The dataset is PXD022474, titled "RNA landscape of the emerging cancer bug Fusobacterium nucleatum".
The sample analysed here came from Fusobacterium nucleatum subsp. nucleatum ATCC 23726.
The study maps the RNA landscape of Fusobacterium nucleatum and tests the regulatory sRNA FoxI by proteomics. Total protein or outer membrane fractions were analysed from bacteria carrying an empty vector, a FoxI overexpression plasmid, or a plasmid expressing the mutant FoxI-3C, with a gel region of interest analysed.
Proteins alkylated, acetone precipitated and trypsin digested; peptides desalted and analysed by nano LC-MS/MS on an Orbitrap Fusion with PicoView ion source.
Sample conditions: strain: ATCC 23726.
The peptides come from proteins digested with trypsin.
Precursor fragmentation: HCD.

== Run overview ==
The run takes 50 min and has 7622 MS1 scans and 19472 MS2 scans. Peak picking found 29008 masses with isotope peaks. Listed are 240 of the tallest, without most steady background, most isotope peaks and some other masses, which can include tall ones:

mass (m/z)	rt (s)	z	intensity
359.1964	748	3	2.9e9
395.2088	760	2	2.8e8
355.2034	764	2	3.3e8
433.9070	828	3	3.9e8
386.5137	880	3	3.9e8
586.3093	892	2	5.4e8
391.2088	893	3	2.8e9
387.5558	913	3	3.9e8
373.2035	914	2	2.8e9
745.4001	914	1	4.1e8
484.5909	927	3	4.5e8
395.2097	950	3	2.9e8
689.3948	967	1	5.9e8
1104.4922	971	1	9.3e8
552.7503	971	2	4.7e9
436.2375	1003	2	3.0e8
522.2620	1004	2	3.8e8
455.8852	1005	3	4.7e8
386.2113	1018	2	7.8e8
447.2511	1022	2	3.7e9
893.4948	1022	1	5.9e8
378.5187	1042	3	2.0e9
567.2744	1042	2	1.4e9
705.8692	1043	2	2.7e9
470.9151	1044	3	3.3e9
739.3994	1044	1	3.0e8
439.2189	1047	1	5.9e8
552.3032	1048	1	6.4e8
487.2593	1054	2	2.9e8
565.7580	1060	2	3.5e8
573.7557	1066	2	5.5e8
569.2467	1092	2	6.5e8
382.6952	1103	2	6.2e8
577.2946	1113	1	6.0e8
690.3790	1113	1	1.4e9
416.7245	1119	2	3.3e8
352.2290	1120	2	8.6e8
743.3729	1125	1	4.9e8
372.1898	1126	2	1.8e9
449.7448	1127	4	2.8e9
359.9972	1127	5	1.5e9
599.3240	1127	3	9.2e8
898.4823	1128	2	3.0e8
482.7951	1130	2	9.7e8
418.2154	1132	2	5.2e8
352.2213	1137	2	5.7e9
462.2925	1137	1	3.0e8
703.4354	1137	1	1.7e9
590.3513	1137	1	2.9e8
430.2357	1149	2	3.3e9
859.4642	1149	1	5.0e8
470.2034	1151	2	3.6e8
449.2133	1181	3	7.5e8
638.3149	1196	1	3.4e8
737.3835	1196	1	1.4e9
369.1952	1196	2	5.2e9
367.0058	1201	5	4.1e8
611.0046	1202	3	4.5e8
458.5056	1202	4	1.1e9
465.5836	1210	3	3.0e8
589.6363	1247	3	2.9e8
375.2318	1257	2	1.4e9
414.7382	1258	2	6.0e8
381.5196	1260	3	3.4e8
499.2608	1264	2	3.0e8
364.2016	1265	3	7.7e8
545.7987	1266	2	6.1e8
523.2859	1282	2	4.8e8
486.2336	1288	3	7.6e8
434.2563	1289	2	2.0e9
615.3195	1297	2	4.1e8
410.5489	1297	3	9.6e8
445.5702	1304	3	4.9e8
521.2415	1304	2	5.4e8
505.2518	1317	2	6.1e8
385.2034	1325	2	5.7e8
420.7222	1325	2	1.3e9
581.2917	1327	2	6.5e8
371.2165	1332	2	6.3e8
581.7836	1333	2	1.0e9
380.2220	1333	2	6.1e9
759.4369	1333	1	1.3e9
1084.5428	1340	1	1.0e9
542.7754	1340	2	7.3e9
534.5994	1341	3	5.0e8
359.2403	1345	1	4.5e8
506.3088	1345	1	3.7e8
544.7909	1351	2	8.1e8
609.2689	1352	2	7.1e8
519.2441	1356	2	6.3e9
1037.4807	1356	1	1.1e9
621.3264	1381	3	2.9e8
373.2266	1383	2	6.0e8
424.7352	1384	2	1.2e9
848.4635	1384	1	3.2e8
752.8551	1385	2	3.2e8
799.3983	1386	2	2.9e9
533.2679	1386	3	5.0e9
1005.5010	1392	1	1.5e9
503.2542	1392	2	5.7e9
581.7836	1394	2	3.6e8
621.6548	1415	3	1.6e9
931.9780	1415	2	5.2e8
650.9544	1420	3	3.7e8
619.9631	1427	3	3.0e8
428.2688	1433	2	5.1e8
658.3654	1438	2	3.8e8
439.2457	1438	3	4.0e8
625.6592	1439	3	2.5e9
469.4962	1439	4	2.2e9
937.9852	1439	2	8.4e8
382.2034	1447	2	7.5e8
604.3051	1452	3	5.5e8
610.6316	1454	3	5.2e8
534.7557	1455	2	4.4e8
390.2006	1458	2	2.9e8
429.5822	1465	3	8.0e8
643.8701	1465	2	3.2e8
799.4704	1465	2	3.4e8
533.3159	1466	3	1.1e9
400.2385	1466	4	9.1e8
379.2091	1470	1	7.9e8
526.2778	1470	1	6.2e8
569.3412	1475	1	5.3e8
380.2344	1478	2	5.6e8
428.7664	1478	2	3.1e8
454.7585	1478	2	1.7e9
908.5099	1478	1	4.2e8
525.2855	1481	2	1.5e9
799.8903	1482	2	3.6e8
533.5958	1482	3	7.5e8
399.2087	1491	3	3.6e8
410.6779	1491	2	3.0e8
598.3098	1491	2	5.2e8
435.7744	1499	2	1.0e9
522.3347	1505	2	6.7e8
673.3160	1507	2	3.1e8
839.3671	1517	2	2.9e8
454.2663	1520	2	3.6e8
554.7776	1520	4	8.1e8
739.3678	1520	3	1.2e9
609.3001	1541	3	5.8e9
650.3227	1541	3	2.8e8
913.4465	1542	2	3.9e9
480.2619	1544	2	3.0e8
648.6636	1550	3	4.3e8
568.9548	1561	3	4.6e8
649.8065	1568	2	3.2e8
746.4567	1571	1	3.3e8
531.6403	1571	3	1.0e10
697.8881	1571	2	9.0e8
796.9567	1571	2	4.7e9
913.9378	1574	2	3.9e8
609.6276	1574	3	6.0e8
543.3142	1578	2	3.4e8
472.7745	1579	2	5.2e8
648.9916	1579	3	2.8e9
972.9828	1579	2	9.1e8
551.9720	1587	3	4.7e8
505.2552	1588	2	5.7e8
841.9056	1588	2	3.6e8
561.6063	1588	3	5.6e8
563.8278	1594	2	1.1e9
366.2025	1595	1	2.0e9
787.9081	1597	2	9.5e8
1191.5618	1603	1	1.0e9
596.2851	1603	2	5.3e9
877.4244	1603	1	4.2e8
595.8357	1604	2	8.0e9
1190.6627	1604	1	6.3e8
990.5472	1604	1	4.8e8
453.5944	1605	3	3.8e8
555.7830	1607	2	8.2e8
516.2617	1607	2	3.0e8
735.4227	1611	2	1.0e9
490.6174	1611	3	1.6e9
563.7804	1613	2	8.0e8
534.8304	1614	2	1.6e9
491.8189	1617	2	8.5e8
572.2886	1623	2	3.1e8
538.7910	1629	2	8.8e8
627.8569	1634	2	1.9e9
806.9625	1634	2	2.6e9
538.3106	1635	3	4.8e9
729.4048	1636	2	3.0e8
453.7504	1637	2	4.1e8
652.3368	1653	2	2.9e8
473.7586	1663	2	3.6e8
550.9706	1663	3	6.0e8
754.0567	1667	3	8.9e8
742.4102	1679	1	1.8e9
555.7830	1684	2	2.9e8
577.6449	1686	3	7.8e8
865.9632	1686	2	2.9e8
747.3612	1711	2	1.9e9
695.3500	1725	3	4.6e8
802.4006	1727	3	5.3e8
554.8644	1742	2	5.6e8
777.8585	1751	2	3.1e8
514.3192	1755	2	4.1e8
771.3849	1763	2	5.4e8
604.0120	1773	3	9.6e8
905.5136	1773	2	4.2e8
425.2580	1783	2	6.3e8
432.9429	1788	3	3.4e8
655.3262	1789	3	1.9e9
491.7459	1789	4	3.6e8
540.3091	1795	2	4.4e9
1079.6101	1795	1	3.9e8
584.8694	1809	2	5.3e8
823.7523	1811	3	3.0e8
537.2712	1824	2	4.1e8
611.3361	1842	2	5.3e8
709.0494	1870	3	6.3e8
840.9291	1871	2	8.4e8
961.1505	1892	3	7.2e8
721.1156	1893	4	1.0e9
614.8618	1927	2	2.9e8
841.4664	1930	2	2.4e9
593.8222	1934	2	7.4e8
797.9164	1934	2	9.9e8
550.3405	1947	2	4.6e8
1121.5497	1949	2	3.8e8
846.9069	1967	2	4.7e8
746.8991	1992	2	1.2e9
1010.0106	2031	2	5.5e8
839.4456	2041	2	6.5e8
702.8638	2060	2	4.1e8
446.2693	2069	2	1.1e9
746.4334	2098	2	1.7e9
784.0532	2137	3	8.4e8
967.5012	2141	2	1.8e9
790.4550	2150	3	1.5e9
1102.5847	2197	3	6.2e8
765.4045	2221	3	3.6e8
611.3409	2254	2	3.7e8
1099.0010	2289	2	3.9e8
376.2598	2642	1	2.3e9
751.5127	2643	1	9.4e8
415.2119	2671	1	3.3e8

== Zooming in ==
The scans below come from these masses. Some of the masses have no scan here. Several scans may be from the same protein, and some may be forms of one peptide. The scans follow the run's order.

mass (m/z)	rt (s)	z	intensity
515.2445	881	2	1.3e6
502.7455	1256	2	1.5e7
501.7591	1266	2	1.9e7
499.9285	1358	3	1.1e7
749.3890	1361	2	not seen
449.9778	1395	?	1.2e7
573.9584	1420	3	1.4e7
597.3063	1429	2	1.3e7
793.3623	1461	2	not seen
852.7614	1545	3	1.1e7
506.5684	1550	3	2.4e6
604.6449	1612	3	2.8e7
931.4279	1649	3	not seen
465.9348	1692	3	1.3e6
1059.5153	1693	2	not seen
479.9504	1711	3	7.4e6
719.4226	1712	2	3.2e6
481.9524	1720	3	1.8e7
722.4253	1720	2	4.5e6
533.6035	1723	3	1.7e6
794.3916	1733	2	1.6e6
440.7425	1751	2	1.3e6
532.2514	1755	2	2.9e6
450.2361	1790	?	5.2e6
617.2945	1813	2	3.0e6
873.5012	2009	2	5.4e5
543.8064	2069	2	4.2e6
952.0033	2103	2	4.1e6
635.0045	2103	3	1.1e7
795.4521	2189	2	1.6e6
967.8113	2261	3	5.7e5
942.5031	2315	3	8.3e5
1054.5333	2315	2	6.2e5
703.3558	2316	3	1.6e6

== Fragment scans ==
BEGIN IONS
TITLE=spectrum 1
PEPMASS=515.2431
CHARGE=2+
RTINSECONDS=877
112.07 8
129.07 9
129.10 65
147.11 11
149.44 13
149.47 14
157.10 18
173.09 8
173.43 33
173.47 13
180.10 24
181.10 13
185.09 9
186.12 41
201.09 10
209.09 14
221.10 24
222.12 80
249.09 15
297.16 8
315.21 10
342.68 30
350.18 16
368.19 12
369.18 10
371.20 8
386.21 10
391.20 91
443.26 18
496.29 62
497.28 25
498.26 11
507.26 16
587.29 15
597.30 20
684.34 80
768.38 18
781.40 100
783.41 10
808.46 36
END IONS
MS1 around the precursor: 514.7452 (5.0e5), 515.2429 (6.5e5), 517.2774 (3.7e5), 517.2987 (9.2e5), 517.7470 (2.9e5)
Annotation:
- 386.21: y3+
- 587.29: y5+
- 684.34: y6+
- 342.68: y6++
- 781.40: y7+
- 391.20: y7++
- 249.09: b2+
- 369.18: y3-NH3+
- 185.09: b2-CH4SO+
- 221.10: a2+
Leading candidate: M(ox)TPPSNNPR
Certainty: 0.98
Could also be: none

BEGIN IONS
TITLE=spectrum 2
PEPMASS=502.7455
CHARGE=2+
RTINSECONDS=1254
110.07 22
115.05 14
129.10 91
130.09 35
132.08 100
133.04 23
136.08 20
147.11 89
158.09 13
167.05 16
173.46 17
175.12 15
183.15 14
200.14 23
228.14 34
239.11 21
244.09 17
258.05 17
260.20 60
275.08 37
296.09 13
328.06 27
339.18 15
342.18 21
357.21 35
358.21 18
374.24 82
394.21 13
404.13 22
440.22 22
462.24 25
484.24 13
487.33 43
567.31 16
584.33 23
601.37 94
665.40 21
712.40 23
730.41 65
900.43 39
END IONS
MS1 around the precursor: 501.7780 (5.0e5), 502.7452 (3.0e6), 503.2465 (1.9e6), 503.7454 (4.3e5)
Annotation:
- 147.11: y1+
- 260.20: y2+
- 374.24: y3+
- 487.33: y4+
- 601.37: y5+
- 730.41: y6+
- 275.08: b2+
- 404.13: b3+
- 129.10: y1-H2O+
- 130.09: y1-NH3+
- 712.40: y6-H2O+
- 258.05: b2-NH3+
- 200.14: NI-CO internal
- 228.14: NI internal
- 244.09: EN internal
- 342.18: NIN internal
- 133.04: imm. C(cam)
Leading candidate: NC(cam)ENINLK
Certainty: 0.99
Could also be: none

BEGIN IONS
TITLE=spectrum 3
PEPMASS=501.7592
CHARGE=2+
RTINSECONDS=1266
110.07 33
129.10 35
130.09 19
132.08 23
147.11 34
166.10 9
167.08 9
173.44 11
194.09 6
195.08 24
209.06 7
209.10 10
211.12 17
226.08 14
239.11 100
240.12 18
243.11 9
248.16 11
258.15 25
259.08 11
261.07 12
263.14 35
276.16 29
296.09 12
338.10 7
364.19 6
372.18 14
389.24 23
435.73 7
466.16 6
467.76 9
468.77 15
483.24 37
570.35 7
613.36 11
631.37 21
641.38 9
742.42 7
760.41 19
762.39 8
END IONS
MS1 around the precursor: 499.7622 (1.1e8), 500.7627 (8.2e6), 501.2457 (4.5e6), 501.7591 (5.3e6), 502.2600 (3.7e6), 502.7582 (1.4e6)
Annotation:
- 147.11: y1+
- 276.16: y2+
- 389.24: y3+
- 631.37: y5+
- 760.41: y6+
- 243.11: b2+
- 129.10: y1-H2O+
- 130.09: y1-NH3+
- 258.15: y2-H2O+
- 613.36: y5-H2O+
- 435.73: y7-H2O++
- 226.08: b2-NH3+
Leading candidate: NQEELIEK
Certainty: 0.99
Could also be: none

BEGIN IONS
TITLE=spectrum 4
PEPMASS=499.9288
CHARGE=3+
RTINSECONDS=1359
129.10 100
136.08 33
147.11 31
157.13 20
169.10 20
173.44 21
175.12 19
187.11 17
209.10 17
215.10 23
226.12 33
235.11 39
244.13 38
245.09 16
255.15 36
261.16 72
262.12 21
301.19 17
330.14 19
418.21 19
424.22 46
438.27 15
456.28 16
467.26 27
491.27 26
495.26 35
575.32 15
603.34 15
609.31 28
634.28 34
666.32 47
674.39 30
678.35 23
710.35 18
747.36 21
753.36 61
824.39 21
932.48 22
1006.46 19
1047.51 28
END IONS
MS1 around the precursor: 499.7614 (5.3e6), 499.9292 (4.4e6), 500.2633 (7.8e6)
Annotation:
- 147.11: y1+
- 261.16: y2+
- 424.22: y3+
- 495.26: y4+
- 609.31: y5+
- 666.32: y6+
- 753.36: y7+
- 824.39: y8+
- 215.10: b2+
- 456.28: b4+
- 674.39: b6+
- 129.10: y1-H2O+
- 244.13: y2-NH3+
- 438.27: b4-H2O+
- 187.11: a2+
- 235.11: AY internal
- 330.14: ASGN internal
- 136.08: imm. Y
Leading candidate: VDKIFAASGNAYNK
Certainty: 0.99
Could also be: none
Probable co-eluting peptide: VDFNVPM(ox)KDGKITDENR, charge 4, m/z 499.25; its peaks: y1+ 175.12, y3+ 418.21, y5+ 634.28, y6+ 747.36, y8+ 932.48, y9+ 1047.51

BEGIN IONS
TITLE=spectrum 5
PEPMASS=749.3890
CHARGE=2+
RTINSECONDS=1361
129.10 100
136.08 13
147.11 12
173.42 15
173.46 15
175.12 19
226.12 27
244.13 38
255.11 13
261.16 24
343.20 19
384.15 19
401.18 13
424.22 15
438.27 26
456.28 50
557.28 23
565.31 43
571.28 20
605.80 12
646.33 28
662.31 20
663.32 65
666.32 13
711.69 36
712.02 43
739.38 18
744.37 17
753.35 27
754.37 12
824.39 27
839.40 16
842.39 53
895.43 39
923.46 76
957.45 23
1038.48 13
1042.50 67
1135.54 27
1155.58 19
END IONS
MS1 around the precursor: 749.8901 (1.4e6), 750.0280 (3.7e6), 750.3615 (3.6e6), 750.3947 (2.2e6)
Same neutral mass as scan 4, at another charge and at about the same time. Shared peaks include scan 4's b4+, y1+, y2+, y3+, y6+, y7+ and y8+.
Annotation:
- 147.11: y1+
- 261.16: y2+
- 424.22: y3+
- 666.32: y6+
- 753.35: y7+
- 824.39: y8+
- 895.43: y9+
- 1042.50: y10+
- 1155.58: y11+
- 343.20: b3+
- 456.28: b4+
- 129.10: y1-H2O+
- 244.13: y2-NH3+
- 438.27: b4-H2O+
- 136.08: imm. Y
Leading candidate: VDKIFAASGNAYNK
Certainty: 0.99
Could also be: none

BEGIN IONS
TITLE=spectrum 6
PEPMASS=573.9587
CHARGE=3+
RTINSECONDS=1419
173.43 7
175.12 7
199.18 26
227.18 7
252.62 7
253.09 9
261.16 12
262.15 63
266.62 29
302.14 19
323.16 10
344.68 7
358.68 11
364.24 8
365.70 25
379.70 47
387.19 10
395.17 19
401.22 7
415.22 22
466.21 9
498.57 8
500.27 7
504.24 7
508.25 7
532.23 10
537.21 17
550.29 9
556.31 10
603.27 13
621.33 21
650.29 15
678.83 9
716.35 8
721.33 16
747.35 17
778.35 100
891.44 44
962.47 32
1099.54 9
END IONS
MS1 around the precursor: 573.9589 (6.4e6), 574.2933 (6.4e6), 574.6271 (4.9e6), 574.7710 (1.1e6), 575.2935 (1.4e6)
Annotation:
- 175.12: y1+
- 262.15: y2+
- 537.21: y4+
- 650.29: y5+
- 721.33: y6+
- 778.35: y7+
- 891.44: y8+
- 962.47: y9+
- 1099.54: y10+
- 678.83: y13++
- 747.35: y14++
- 498.57: y14+++
- 227.18: b2+
- 364.24: b3+
- 621.33: b6+
- 379.70: b7++
- 415.22: b8++
- 500.27: b10++
- 199.18: a2+
- 253.09: HD internal
- 395.17: HDAA internal
Leading candidate: ILHDAAHAIGAIC(cam)DSR
Certainty: 0.99
Could also be: none

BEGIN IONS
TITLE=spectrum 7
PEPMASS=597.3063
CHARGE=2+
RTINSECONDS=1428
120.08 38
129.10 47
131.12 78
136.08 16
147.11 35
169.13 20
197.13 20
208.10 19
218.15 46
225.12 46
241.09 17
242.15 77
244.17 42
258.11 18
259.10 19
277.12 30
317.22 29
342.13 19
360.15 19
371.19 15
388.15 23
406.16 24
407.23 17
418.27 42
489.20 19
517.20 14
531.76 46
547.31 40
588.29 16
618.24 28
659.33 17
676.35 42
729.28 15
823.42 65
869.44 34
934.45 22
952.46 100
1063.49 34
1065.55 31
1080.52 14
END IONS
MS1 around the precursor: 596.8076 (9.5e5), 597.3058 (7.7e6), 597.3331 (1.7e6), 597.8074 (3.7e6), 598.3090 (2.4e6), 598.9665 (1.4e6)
Annotation:
- 147.11: y1+
- 218.15: y2+
- 317.22: y3+
- 418.27: y4+
- 547.31: y5+
- 676.35: y6+
- 823.42: y7+
- 952.46: y8+
- 1080.52: y9+
- 242.15: b2+
- 371.19: b3+
- 129.10: y1-H2O+
- 934.45: y8-H2O+
- 1063.49: y9-NH3+
- 531.76: y9-H2O++
- 225.12: b2-NH3+
- 258.11: QE internal
- 277.12: EF internal
- 388.15: EFE-H2O internal
- 406.16: EFE internal
- 120.08: imm. F
Leading candidate: IQEFEETVAK
Certainty: 0.99
Could also be: none

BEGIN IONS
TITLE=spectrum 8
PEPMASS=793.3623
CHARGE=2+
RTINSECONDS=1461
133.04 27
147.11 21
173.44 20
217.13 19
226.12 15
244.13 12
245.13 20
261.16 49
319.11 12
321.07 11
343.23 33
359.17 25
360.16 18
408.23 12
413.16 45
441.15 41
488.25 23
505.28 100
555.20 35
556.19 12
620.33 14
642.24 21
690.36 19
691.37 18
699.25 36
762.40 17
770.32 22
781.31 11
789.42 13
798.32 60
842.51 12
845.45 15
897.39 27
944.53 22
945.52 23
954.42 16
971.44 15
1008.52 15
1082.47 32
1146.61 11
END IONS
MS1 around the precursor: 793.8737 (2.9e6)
Annotation:
- 147.11: y1+
- 343.23: y3+
- 620.33: y6+
- 691.37: y7+
- 762.40: y8+
- 1008.52: y10+
- 319.11: b3+
- 845.45: y9-CH4SO+
- 133.04: imm. C(cam)
Leading candidate: SAC(cam)C(cam)VVM(ox)AAGGYPVK
Certainty: 0.90
Could also be: none

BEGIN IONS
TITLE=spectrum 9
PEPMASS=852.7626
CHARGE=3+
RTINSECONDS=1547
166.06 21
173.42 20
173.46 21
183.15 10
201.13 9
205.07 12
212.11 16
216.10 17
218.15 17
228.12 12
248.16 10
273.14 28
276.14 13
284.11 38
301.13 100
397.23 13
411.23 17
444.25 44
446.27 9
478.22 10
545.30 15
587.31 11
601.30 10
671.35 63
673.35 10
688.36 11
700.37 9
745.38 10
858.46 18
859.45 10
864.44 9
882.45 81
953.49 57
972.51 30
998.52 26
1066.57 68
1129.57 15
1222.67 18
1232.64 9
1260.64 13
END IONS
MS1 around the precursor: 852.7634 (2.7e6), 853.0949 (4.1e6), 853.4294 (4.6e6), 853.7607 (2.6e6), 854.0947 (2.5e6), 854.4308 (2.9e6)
Annotation:
- 248.16: y2+
- 411.23: y3+
- 671.35: y5+
- 882.45: y7+
- 953.49: y8+
- 1066.57: y9+
- 1222.67: y11+
- 201.13: b2+
- 587.31: b5+
- 688.36: b6+
- 745.38: b7+
- 858.46: b8+
- 972.51: b9+
- 864.44: y7-H2O+
- 205.07: GM(ox) internal
- 212.11: PN internal
- 216.10: NT internal
Leading candidate: ISEKETGLNTGGM(ox)GVIAPNPYYTK
Certainty: 0.99
Could also be: none

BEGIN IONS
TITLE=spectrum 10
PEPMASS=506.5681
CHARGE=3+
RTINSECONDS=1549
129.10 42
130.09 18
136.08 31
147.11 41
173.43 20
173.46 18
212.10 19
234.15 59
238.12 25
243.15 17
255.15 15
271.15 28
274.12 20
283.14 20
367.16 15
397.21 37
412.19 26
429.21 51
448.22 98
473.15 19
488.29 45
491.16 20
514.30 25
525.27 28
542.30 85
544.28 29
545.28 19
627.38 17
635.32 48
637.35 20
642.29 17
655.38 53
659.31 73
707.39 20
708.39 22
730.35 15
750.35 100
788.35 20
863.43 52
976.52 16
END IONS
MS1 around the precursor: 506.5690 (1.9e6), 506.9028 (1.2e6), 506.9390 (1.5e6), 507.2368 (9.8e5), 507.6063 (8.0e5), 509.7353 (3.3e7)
Annotation:
- 147.11: y1+
- 234.15: y2+
- 397.21: y3+
- 544.28: y4+
- 788.35: y6+
- 448.22: b4+
- 545.28: b5+
- 659.31: b6+
- 730.35: b7+
- 129.10: y1-H2O+
- 130.09: y1-NH3+
- 283.14: b3-H2O+
- 642.29: b6-NH3+
- 412.19: PNAE internal
- 136.08: imm. Y
Leading candidate: KGDFPNAEDFYSK
Certainty: 0.99
Could also be: none

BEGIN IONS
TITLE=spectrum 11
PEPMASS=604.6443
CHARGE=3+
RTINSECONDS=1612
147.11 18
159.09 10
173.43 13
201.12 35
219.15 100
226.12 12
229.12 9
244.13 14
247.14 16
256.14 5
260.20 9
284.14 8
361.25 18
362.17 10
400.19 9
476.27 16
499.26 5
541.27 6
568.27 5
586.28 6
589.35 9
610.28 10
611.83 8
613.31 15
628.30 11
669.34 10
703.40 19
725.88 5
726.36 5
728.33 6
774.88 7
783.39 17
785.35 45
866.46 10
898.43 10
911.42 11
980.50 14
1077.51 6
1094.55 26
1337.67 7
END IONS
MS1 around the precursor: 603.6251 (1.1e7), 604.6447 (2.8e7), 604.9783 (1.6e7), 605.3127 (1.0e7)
Annotation:
- 147.11: y1+
- 260.20: y2+
- 361.25: y3+
- 476.27: y4+
- 589.35: y5+
- 703.40: y6+
- 866.46: y7+
- 980.50: y8+
- 1094.55: y9+
- 611.83: y10++
- 1337.67: y11+
- 669.34: y11++
- 725.88: y12++
- 783.39: y13++
- 247.14: b2+
- 362.17: b3+
- 1077.51: y9-NH3+
- 774.88: y13-NH3++
- 219.15: a2+
- 201.12: DI-CO internal
- 229.12: DI internal
- 244.13: DK internal
Leading candidate: FVDIDKNNYNIDTIK
Certainty: 0.99
Could also be: none

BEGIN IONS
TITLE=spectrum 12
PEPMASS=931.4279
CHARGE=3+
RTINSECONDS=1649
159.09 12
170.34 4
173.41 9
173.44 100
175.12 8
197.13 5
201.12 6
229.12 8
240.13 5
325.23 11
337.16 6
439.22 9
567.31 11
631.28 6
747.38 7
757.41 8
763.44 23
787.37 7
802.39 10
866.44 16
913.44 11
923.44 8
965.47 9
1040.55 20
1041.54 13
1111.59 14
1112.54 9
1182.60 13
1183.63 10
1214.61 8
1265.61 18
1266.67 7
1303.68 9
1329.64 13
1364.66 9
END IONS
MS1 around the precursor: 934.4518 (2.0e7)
Annotation:
- 439.22: y3+
- 567.31: y4+
- 763.44: y6+
- 1040.55: y9+
- 1111.59: y10+
- 1182.60: y11+
- 1329.64: y12+
- 229.12: b2+
- 787.37: b6+
- 201.12: a2+
- 159.09: imm. W
Leading candidate: IDWEDKSAC(cam)C(cam)VVM(ox)AAGGYPVKYEK
Certainty: 0.90
Could also be: none

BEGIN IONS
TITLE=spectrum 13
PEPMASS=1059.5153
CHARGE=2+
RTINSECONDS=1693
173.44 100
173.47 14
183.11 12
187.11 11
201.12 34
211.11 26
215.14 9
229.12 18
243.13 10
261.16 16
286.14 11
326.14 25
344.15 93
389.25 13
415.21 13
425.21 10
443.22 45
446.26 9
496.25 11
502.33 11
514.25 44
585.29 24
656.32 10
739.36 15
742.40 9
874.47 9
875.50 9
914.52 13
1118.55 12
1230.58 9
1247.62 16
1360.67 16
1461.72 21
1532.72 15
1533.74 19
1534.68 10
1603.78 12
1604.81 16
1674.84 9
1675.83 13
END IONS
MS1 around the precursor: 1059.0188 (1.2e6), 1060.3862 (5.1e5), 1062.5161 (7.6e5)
Annotation: none made
Leading candidate: no peptide assigned

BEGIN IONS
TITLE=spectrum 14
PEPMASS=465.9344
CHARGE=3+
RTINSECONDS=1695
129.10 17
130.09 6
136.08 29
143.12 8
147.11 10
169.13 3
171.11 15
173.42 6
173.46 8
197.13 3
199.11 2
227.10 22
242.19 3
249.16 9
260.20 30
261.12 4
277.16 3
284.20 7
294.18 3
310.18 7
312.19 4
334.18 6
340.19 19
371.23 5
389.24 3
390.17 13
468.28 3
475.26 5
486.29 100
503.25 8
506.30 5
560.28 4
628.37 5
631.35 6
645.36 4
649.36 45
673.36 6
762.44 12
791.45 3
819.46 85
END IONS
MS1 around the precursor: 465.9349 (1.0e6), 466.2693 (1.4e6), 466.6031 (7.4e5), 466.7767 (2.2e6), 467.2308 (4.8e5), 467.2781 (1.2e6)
Annotation:
- 310.18: y2+
- 506.30: y4+
- 628.37: b6+
- 227.10: b2-NH3+
- 340.19: b3-NH3+
- 199.11: b4-NH3++
- 136.08: imm. Y
Leading candidate: KDIGTLYVPVKY
Certainty: 0.90
Could also be: none
Probable co-eluting peptide: IGIYPEIK, charge 2, m/z 466.78; its peaks: y1+ 147.11, b2+ 171.11, y2+ 260.20, b3+ 284.20, y3+ 389.24, y4+ 486.29, y5+ 649.36, b6+ 673.36, y6+ 762.44, y7+ 819.46

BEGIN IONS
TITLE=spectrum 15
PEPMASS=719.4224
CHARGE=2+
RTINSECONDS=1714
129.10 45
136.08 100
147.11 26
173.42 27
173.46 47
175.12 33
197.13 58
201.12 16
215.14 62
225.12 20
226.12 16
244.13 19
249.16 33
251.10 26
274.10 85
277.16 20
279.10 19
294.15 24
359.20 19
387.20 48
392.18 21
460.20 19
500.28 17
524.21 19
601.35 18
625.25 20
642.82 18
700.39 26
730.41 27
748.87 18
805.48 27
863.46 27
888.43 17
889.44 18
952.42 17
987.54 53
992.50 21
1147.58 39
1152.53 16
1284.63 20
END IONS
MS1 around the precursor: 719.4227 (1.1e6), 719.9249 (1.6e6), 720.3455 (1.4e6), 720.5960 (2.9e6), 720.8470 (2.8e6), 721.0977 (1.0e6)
Annotation:
- 147.11: y1+
- 805.48: y7+
- 277.16: b2+
- 392.18: b3+
- 129.10: y1-H2O+
- 249.16: a2+
- 136.08: imm. Y
Leading candidate: YLDKISYPVVIK
Certainty: 0.90
Could also be: none

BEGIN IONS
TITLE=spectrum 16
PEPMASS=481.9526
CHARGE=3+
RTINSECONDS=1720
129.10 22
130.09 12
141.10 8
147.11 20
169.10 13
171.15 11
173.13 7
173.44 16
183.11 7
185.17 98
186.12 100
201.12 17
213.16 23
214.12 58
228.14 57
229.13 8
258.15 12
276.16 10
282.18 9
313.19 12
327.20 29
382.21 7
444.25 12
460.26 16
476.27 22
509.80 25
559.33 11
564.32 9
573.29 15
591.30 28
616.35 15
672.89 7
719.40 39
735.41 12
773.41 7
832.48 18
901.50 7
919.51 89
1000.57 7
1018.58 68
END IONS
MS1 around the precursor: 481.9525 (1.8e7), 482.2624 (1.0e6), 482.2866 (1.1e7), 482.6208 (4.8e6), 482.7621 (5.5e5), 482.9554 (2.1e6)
Annotation:
- 147.11: y1+
- 276.16: y2+
- 476.27: y4+
- 591.30: y5+
- 719.40: y6+
- 832.48: y7+
- 919.51: y8+
- 460.26: y8++
- 1018.58: y9+
- 509.80: y9++
- 559.33: y10++
- 616.35: y11++
- 672.89: y12++
- 213.16: b2+
- 327.20: b3+
- 129.10: y1-H2O+
- 130.09: y1-NH3+
- 258.15: y2-H2O+
- 573.29: y5-H2O+
- 901.50: y8-H2O+
- 1000.57: y9-H2O+
- 185.17: a2+
- 173.13: SI-CO internal
- 183.11: SI-H2O internal
- 186.12: NV-CO internal
- 201.12: SI internal
- 214.12: NV internal
- 228.14: LN internal
- 313.19: NVV internal
- 444.25: SIKD internal
Leading candidate: VLNVVSIKDSLEK
Certainty: 0.99
Could also be: none

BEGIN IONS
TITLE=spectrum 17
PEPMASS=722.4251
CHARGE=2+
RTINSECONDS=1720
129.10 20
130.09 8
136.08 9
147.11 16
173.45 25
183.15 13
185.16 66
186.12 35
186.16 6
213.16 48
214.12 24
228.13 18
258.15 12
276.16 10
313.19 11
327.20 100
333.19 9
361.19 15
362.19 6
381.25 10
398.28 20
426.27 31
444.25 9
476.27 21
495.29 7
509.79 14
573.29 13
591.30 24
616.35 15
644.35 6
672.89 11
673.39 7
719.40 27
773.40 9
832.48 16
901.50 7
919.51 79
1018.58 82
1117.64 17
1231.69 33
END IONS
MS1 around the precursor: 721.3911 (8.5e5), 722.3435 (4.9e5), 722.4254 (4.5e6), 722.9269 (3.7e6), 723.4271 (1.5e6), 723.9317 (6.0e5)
Same neutral mass as scan 16, in a different charge state and at about the same time. Recurring here: that scan's y5+, y6+, y7+, y8+, y9+, y9++, y11++ and y12++.
Annotation:
- 147.11: y1+
- 276.16: y2+
- 476.27: y4+
- 591.30: y5+
- 719.40: y6+
- 832.48: y7+
- 919.51: y8+
- 1018.58: y9+
- 509.79: y9++
- 1117.64: y10+
- 1231.69: y11+
- 616.35: y11++
- 672.89: y12++
- 213.16: b2+
- 327.20: b3+
- 426.27: b4+
- 129.10: y1-H2O+
- 130.09: y1-NH3+
- 258.15: y2-H2O+
- 573.29: y5-H2O+
- 901.50: y8-H2O+
- 185.16: a2+
- 398.28: a4+
- 186.12: NV-CO internal
- 214.12: NV internal
- 228.13: LN internal
- 313.19: NVV internal
Leading candidate: VLNVVSIKDSLEK
Certainty: 0.99
Could also be: none

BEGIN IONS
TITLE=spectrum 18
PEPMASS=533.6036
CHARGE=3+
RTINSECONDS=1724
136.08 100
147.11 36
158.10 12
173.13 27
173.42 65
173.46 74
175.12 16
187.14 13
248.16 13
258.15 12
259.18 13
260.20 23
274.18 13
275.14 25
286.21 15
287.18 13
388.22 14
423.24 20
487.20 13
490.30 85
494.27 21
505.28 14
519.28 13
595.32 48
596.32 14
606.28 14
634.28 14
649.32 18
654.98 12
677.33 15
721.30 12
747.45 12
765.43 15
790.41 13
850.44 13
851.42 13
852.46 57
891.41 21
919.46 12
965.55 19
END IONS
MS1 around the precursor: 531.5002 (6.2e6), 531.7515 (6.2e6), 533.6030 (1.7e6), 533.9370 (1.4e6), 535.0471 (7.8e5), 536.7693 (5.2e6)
Annotation:
- 175.12: y1+
- 423.24: y3+
- 494.27: y4+
- 595.32: y5+
- 765.43: y7+
- 852.46: y8+
- 965.55: y9+
- 891.41: b8+
- 158.10: y1-NH3+
- 258.15: ISG internal
- 136.08: imm. Y
Leading candidate: FGYEHISGITATFR
Certainty: 0.99
Could also be: none

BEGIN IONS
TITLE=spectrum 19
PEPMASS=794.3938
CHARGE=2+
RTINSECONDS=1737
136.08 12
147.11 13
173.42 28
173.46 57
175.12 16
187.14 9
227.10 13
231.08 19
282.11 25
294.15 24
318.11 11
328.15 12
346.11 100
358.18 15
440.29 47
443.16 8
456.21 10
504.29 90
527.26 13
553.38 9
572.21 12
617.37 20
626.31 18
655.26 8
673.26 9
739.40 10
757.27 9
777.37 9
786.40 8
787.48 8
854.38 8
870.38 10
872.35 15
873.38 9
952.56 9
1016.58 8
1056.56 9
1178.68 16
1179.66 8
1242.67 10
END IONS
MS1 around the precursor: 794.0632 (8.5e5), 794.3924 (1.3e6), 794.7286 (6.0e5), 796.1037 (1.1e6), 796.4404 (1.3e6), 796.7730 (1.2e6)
Annotation:
- 147.11: y1+
- 294.15: y2+
- 504.29: y4+
- 617.37: y5+
- 787.48: y7+
- 1016.58: y9+
- 1242.67: y11+
- 231.08: b2+
- 346.11: b3+
- 443.16: b4+
- 572.21: b5+
- 673.26: b6+
- 872.35: b8+
- 440.29: y4-CH4SO+
- 553.38: y5-CH4SO+
- 1178.68: y11-CH4SO+
- 318.11: a3+
- 227.10: PE internal
- 328.15: PET internal
- 358.18: PLM(ox) internal
- 456.21: PETQ internal
- 626.31: PETQAV internal
Leading candidate: (ac)-MGDPETQAVLPLM(ox)K
Certainty: 0.90
Could also be: none

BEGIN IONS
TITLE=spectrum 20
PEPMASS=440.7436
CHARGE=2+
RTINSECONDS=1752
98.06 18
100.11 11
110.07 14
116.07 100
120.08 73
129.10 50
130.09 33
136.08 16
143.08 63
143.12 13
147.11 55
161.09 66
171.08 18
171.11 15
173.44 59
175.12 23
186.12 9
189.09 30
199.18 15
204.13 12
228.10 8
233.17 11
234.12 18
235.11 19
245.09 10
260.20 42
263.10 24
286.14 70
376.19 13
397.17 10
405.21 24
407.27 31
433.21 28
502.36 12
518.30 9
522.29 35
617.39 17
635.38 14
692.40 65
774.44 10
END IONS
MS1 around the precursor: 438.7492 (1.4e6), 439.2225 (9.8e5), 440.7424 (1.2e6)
Annotation:
- 147.11: y1+
- 260.20: y2+
- 407.27: y3+
- 522.29: y4+
- 635.38: y5+
- 692.40: y6+
- 189.09: b2+
- 129.10: y1-H2O+
- 130.09: y1-NH3+
- 171.08: b2-H2O+
- 228.10: b3-H2O+
- 161.09: a2+
- 143.12: GI-CO internal
- 171.11: GI internal
- 235.11: DF-CO internal
- 263.10: DF internal
- 286.14: GID internal
- 376.19: IDF internal
- 433.21: GIDF internal
- 120.08: imm. F
Leading candidate: STGIDFLK
Certainty: 0.99
Could also be: none

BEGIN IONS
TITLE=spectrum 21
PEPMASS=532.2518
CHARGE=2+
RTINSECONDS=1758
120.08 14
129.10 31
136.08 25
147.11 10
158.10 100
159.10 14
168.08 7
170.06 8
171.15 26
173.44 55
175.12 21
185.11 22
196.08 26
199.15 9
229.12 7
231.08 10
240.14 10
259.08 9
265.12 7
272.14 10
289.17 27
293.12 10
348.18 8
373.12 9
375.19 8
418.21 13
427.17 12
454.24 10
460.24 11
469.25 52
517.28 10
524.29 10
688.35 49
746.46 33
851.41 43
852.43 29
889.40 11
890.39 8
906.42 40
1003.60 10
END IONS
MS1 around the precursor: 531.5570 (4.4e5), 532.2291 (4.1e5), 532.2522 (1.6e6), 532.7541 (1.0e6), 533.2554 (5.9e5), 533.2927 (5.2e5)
Annotation: none made
Leading candidate: no peptide assigned

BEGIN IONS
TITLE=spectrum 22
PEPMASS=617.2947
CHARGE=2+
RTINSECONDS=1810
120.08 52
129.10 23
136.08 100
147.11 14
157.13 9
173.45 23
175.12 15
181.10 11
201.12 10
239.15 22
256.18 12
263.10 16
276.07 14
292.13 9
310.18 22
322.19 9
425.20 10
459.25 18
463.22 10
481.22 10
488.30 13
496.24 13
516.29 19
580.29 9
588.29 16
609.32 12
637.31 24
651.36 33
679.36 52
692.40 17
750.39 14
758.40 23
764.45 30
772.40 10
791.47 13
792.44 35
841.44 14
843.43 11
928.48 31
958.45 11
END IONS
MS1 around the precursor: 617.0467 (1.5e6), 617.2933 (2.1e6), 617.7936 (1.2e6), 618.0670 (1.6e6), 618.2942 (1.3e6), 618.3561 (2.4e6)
Annotation:
- 147.11: y1+
- 310.18: y2+
- 425.20: y3+
- 496.24: y4+
- 609.32: y5+
- 772.40: y6+
- 843.43: y7+
- 958.45: y8+
- 129.10: y1-H2O+
- 120.08: imm. F
- 136.08: imm. Y
Leading candidate: GAFDAYIADYK
Certainty: 0.99
Could also be: none
Probable co-eluting peptide: VRPYYIYQC(cam)DLSM(ox)GLEHFR, charge 4, m/z 616.55; its peaks: y1+ 175.12, b2+ 256.18, y2+ 322.19, y3+ 459.25, b4+ 516.29, y4+ 588.29, b5+ 679.36, y6+ 758.40, b6+ 792.44

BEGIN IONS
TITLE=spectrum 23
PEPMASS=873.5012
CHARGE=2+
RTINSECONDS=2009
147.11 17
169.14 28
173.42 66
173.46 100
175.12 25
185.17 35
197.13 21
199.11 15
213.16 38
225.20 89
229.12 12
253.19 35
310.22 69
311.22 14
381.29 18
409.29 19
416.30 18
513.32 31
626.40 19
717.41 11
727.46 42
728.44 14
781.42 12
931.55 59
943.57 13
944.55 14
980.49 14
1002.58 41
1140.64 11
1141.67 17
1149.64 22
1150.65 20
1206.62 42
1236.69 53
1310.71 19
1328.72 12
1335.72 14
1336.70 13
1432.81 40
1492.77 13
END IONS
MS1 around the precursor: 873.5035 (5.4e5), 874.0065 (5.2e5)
Annotation:
- 175.12: y1+
- 416.30: y3+
- 727.46: y6+
- 931.55: y8+
- 1002.58: y9+
- 1149.64: y10+
- 1236.69: y11+
- 1432.81: y13+
- 213.16: b2+
- 513.32: y4-H2O+
- 185.17: a2+
Leading candidate: VITPVSFAGFPVDLKR
Certainty: 0.99
Could also be: none

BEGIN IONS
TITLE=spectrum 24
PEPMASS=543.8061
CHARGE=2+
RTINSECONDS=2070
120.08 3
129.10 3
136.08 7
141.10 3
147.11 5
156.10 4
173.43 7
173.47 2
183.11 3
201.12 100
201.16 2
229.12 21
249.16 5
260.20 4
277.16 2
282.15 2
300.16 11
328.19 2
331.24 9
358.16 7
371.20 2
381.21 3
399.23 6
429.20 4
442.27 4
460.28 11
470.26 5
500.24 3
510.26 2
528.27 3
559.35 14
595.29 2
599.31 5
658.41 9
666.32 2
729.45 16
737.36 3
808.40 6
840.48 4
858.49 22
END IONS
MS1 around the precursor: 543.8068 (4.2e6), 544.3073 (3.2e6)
Annotation:
- 147.11: y1+
- 260.20: y2+
- 331.24: y3+
- 460.28: y4+
- 559.35: y5+
- 658.41: y6+
- 729.45: y7+
- 858.49: y8+
- 229.12: b2+
- 358.16: b3+
- 429.20: b4+
- 528.27: b5+
- 129.10: y1-H2O+
- 442.27: y4-H2O+
- 840.48: y8-H2O+
- 510.26: b5-H2O+
- 201.12: a2+
- 282.15: EAV-H2O internal
- 300.16: EAV internal
- 328.19: VVE internal
- 399.23: EAVV internal
Leading candidate: DIEAVVEALK
Certainty: 0.99
Could also be: none
Probable co-eluting peptide: LYAAAGAEYR, charge 2, m/z 542.78; its peaks: b2+ 277.16, y5+ 595.29, y6+ 666.32, y7+ 737.36, y8+ 808.40

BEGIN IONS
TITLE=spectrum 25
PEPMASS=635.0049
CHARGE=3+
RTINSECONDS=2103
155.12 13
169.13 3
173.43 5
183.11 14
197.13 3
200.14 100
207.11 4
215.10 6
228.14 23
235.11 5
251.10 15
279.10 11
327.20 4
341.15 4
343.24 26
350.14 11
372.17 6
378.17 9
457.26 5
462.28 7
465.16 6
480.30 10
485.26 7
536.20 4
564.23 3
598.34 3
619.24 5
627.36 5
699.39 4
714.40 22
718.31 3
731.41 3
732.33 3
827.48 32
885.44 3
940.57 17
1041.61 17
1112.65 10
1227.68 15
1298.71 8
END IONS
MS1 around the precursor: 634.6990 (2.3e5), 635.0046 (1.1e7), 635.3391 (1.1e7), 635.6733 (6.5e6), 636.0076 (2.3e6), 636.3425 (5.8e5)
Annotation:
- 343.24: y3+
- 480.30: y4+
- 627.36: y5+
- 714.40: y6+
- 827.48: y7+
- 940.57: y8+
- 1041.61: y9+
- 1112.65: y10+
- 1227.68: y11+
- 1298.71: y12+
- 228.14: b2+
- 327.20: b3+
- 462.28: y4-H2O+
- 200.14: a2+
- 169.13: PV-CO internal
- 197.13: PV internal
- 215.10: VD internal
- 251.10: DY-CO internal
- 279.10: DY internal
- 350.14: DYA internal
- 372.17: SFH internal
- 378.17: VDY internal
- 465.16: DYAD internal
- 485.26: LSFH internal
Leading candidate: NIVDYADATILSFHPVK
Certainty: 0.99
Could also be: none

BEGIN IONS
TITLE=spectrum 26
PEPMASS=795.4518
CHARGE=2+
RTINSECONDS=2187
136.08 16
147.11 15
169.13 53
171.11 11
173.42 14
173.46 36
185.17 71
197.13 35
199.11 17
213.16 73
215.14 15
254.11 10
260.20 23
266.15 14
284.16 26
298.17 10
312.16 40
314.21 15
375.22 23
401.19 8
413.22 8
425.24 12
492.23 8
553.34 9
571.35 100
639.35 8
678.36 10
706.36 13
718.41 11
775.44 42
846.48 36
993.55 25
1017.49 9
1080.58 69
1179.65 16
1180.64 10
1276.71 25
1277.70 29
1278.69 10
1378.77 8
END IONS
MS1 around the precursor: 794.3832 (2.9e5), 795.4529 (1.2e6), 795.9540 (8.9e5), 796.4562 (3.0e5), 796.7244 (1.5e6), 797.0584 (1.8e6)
Against scan 23, the neutral mass is about 156.10 Da lighter. The peaks in common include that scan's b2+. Moved by the same mass: scan 23's y3+ to 260.20 (y2+ here), y6+ to 571.35 (y5+ here), y8+ to 775.44 (y7+ here), y9+ to 846.48 (y8+ here), y10+ to 993.55 (y9+ here).
Annotation:
- 147.11: y1+
- 260.20: y2+
- 375.22: y3+
- 571.35: y5+
- 718.41: y6+
- 775.44: y7+
- 846.48: y8+
- 993.55: y9+
- 1080.58: y10+
- 1179.65: y11+
- 1276.71: y12+
- 213.16: b2+
- 314.21: b3+
- 553.34: y5-H2O+
- 185.17: a2+
- 169.13: PV-CO internal
- 171.11: TP-CO internal
- 197.13: PV internal
- 199.11: TP internal
- 215.14: IT internal
- 266.15: PVS-H2O internal
- 284.16: PVS internal
- 312.16: PVD internal
- 425.24: PVDL internal
- 1277.70: y12+ isotope
Leading candidate: VITPVSFAGFPVDLK
Certainty: 0.99
Could also be: none

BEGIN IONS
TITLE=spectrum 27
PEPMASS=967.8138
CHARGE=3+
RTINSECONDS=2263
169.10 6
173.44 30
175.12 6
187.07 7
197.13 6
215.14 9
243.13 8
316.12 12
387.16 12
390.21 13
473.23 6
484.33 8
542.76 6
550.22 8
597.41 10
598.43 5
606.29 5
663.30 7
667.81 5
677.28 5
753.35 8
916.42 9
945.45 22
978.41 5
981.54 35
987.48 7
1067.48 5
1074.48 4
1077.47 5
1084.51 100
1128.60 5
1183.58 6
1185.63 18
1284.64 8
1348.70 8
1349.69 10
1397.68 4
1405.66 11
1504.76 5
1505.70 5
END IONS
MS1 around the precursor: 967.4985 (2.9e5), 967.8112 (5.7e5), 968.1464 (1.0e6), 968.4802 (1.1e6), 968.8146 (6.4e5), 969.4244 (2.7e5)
Annotation:
- 175.12: y1+
- 390.21: y3+
- 606.29: y5+
- 753.35: y6+
- 916.42: y7+
- 1084.51: y9+
- 542.76: y9++
- 1183.58: y10+
- 1284.64: y11+
- 1397.68: y12+
- 187.07: b2+
- 316.12: b3+
- 387.16: b4+
- 550.22: b5+
- 663.30: b6+
- 978.41: b9+
- 1077.47: b10+
- 667.81: b12++
- 1405.66: b13+
- 1067.48: y9-NH3+
- 1349.69: y24-NH3++
- 169.10: PA internal
- 197.13: VP internal
- 215.14: IT internal
Leading candidate: DAEAYLGEEVKEAVITVPAYFTDSQR
Certainty: 0.99
Could also be: none
Probable co-eluting peptide: ELLTEYGFPGDDIPVIR, charge 2, m/z 967.50; its peaks: b2+ 243.13, y4+ 484.33, y5+ 597.41, y9+ 981.54, y11+ 1185.63, y12+ 1348.70

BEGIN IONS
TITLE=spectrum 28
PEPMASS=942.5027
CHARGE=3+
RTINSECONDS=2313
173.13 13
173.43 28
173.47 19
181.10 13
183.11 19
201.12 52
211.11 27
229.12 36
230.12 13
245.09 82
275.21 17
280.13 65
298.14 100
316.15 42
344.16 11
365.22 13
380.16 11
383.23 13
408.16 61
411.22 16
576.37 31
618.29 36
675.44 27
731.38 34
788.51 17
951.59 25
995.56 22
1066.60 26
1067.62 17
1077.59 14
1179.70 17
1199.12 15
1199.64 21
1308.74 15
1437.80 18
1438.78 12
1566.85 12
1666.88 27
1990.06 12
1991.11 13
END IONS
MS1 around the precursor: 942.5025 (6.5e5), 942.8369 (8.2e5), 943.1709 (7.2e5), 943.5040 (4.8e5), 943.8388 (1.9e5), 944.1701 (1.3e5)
Annotation:
- 275.21: y2+
- 576.37: y5+
- 675.44: y6+
- 788.51: y7+
- 951.59: y8+
- 1066.60: y9+
- 1179.70: y10+
- 1308.74: y11+
- 1437.80: y12+
- 1666.88: y14+
- 995.56: y17++
- 1199.12: y20++
- 229.12: b2+
- 316.15: b3+
- 211.11: b2-H2O+
- 298.14: b3-H2O+
- 411.22: b4-H2O+
- 201.12: a2+
- 245.09: PM(ox) internal
- 408.16: PM(ox)Y internal
- 618.29: PM(ox)YPI internal
- 731.38: PM(ox)YPIL internal
Leading candidate: EVSIPM(ox)YPILTQEELDYIVSTIKK
Certainty: 0.99
Could also be: none

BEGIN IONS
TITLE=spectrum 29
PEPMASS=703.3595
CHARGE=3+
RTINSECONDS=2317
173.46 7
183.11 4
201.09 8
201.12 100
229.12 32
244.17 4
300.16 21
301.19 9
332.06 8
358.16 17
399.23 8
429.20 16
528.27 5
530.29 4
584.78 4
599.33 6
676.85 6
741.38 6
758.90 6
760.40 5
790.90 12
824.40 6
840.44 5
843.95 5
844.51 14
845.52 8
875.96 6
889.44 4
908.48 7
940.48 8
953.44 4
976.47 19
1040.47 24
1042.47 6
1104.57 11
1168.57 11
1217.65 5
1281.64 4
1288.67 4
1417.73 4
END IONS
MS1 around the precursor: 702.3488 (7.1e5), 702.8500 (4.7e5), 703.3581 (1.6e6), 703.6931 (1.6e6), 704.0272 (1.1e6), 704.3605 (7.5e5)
Relative to scan 24, this peptide measures about 1021.46 Da heavier. Shared peaks include scan 24's b2+, b3+, b4+ and b5+. Shifted by that mass: that scan's y1+ to 1168.57 (y10+ here), y2+ to 1281.64 (y11+ here).
Annotation:
- 244.17: y2+
- 301.19: y3+
- 530.29: y5+
- 824.40: y7+
- 953.44: y8+
- 1040.47: y9+
- 1168.57: y10+
- 584.78: y10++
- 1281.64: y11+
- 676.85: y12++
- 741.38: y13++
- 790.90: y14++
- 840.44: y15++
- 875.96: y16++
- 940.48: y17++
- 229.12: b2+
- 358.16: b3+
- 429.20: b4+
- 528.27: b5+
- 760.40: y7-CH4SO+
- 889.44: y8-CH4SO+
- 976.47: y9-CH4SO+
- 1104.57: y10-CH4SO+
- 1417.73: y13-CH4SO+
- 758.90: y14-CH4SO++
- 843.95: y16-CH4SO++
- 908.48: y17-CH4SO++
- 201.12: a2+
- 201.09: EA internal
- 300.16: EAV internal
- 399.23: EAVV internal
Leading candidate: DIEAVVEALKSEFM(ox)TQGPK
Certainty: 0.99
Could also be: none

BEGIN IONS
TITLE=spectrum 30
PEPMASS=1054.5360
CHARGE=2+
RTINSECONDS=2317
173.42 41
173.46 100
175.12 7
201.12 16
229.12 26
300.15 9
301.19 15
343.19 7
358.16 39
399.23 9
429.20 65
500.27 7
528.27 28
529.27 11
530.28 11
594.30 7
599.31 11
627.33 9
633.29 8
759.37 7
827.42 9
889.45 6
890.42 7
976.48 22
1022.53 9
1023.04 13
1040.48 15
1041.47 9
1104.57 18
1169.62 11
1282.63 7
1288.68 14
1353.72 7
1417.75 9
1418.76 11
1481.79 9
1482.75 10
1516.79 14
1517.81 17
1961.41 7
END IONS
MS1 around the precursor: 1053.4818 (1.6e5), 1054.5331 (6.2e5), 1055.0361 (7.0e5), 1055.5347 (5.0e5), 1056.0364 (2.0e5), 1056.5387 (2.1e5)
Same neutral mass as scan 29, in a different charge state and at about the same time. Recurring here: scan 29's b2+, b3+, b4+, b5+, y3+ and y9+.
Annotation:
- 301.19: y3+
- 1040.48: y9+
- 229.12: b2+
- 358.16: b3+
- 429.20: b4+
- 528.27: b5+
- 627.33: b6+
- 827.42: b8+
- 889.45: y8-CH4SO+
- 976.48: y9-CH4SO+
- 1104.57: y10-CH4SO+
- 201.12: a2+
- 500.27: a5+
- 300.15: EAV internal
- 399.23: EAVV internal
Leading candidate: DIEAVVEALKSEFM(ox)TQGPK
Certainty: 0.99
Could also be: none

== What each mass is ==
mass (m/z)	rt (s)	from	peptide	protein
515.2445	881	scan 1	M(ox)TPPSNNPR	Autotransporter beta-domain protein (D5REX7)
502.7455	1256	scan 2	NC(cam)ENINLK	purD
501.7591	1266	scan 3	NQEELIEK	pseC
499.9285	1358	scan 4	VDKIFAASGNAYNK	purD
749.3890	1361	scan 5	VDKIFAASGNAYNK	purD
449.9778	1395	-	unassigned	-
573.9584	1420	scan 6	ILHDAAHAIGAIC(cam)DSR	pseC
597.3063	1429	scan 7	IQEFEETVAK	pseC
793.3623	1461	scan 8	SAC(cam)C(cam)VVM(ox)AAGGYPVK	purD
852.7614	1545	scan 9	ISEKETGLNTGGM(ox)GVIAPNPYYTK	purD
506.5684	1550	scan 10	KGDFPNAEDFYSK	pseC
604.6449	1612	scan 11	FVDIDKNNYNIDTIK	pseC
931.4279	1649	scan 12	IDWEDKSAC(cam)C(cam)VVM(ox)AAGGYPVKYEK	purD
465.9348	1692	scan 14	KDIGTLYVPVKY	purD
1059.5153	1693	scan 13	unassigned	-
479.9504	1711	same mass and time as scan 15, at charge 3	YLDKISYPVVIK	purD
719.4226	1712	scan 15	YLDKISYPVVIK	purD
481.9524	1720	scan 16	VLNVVSIKDSLEK	purD
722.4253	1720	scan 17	VLNVVSIKDSLEK	purD
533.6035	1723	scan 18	FGYEHISGITATFR	Autotransporter beta-domain protein (D5REX7)
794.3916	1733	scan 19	(ac)-MGDPETQAVLPLM(ox)K	purD
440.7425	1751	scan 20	STGIDFLK	Autotransporter beta-domain protein (D5REX7)
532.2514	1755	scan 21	unassigned	-
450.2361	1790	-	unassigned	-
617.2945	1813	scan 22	GAFDAYIADYK	Autotransporter beta-domain protein (D5REX7)
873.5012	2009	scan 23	VITPVSFAGFPVDLKR	pseC
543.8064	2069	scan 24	DIEAVVEALK	pseC
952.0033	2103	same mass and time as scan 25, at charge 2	NIVDYADATILSFHPVK	pseC
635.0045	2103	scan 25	NIVDYADATILSFHPVK	pseC
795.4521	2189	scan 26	VITPVSFAGFPVDLK	pseC
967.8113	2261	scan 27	DAEAYLGEEVKEAVITVPAYFTDSQR	dnaK
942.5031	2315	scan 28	EVSIPM(ox)YPILTQEELDYIVSTIKK	pseC
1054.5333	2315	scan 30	DIEAVVEALKSEFM(ox)TQGPK	pseC
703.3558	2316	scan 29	DIEAVVEALKSEFM(ox)TQGPK	pseC

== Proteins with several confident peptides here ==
- Scans 1, 18, 20 and 22: 4 peptides of Autotransporter beta-domain protein (HMPREF0397_1762, D5REX7). These scans cover residues 1159-1167, 1192-1210 and 1470-1483 of its 1501 residues.
- Scans 2, 4, 5, 8, 9, 12, 14, 15, 16, 17 and 19: 9 peptides of Phosphoribosylamine--glycine ligase (purD, Q8REV7). These scans cover residues 25-38, 42-49, 132-143, 216-239, 288-301, 321-344, 382-394 and 415-426 of its 426 residues.
- Scans 3, 6, 7, 10, 11, 23, 24, 25, 26, 28, 29 and 30: 11 peptides of UDP-4-keto-6-deoxy-N-acetylglucosamine 4-aminotransferase (pseC, D5RFF7). These scans cover residues 15-43, 98-112, 123-138, 152-184, 216-223 and 357-393 of its 400 residues.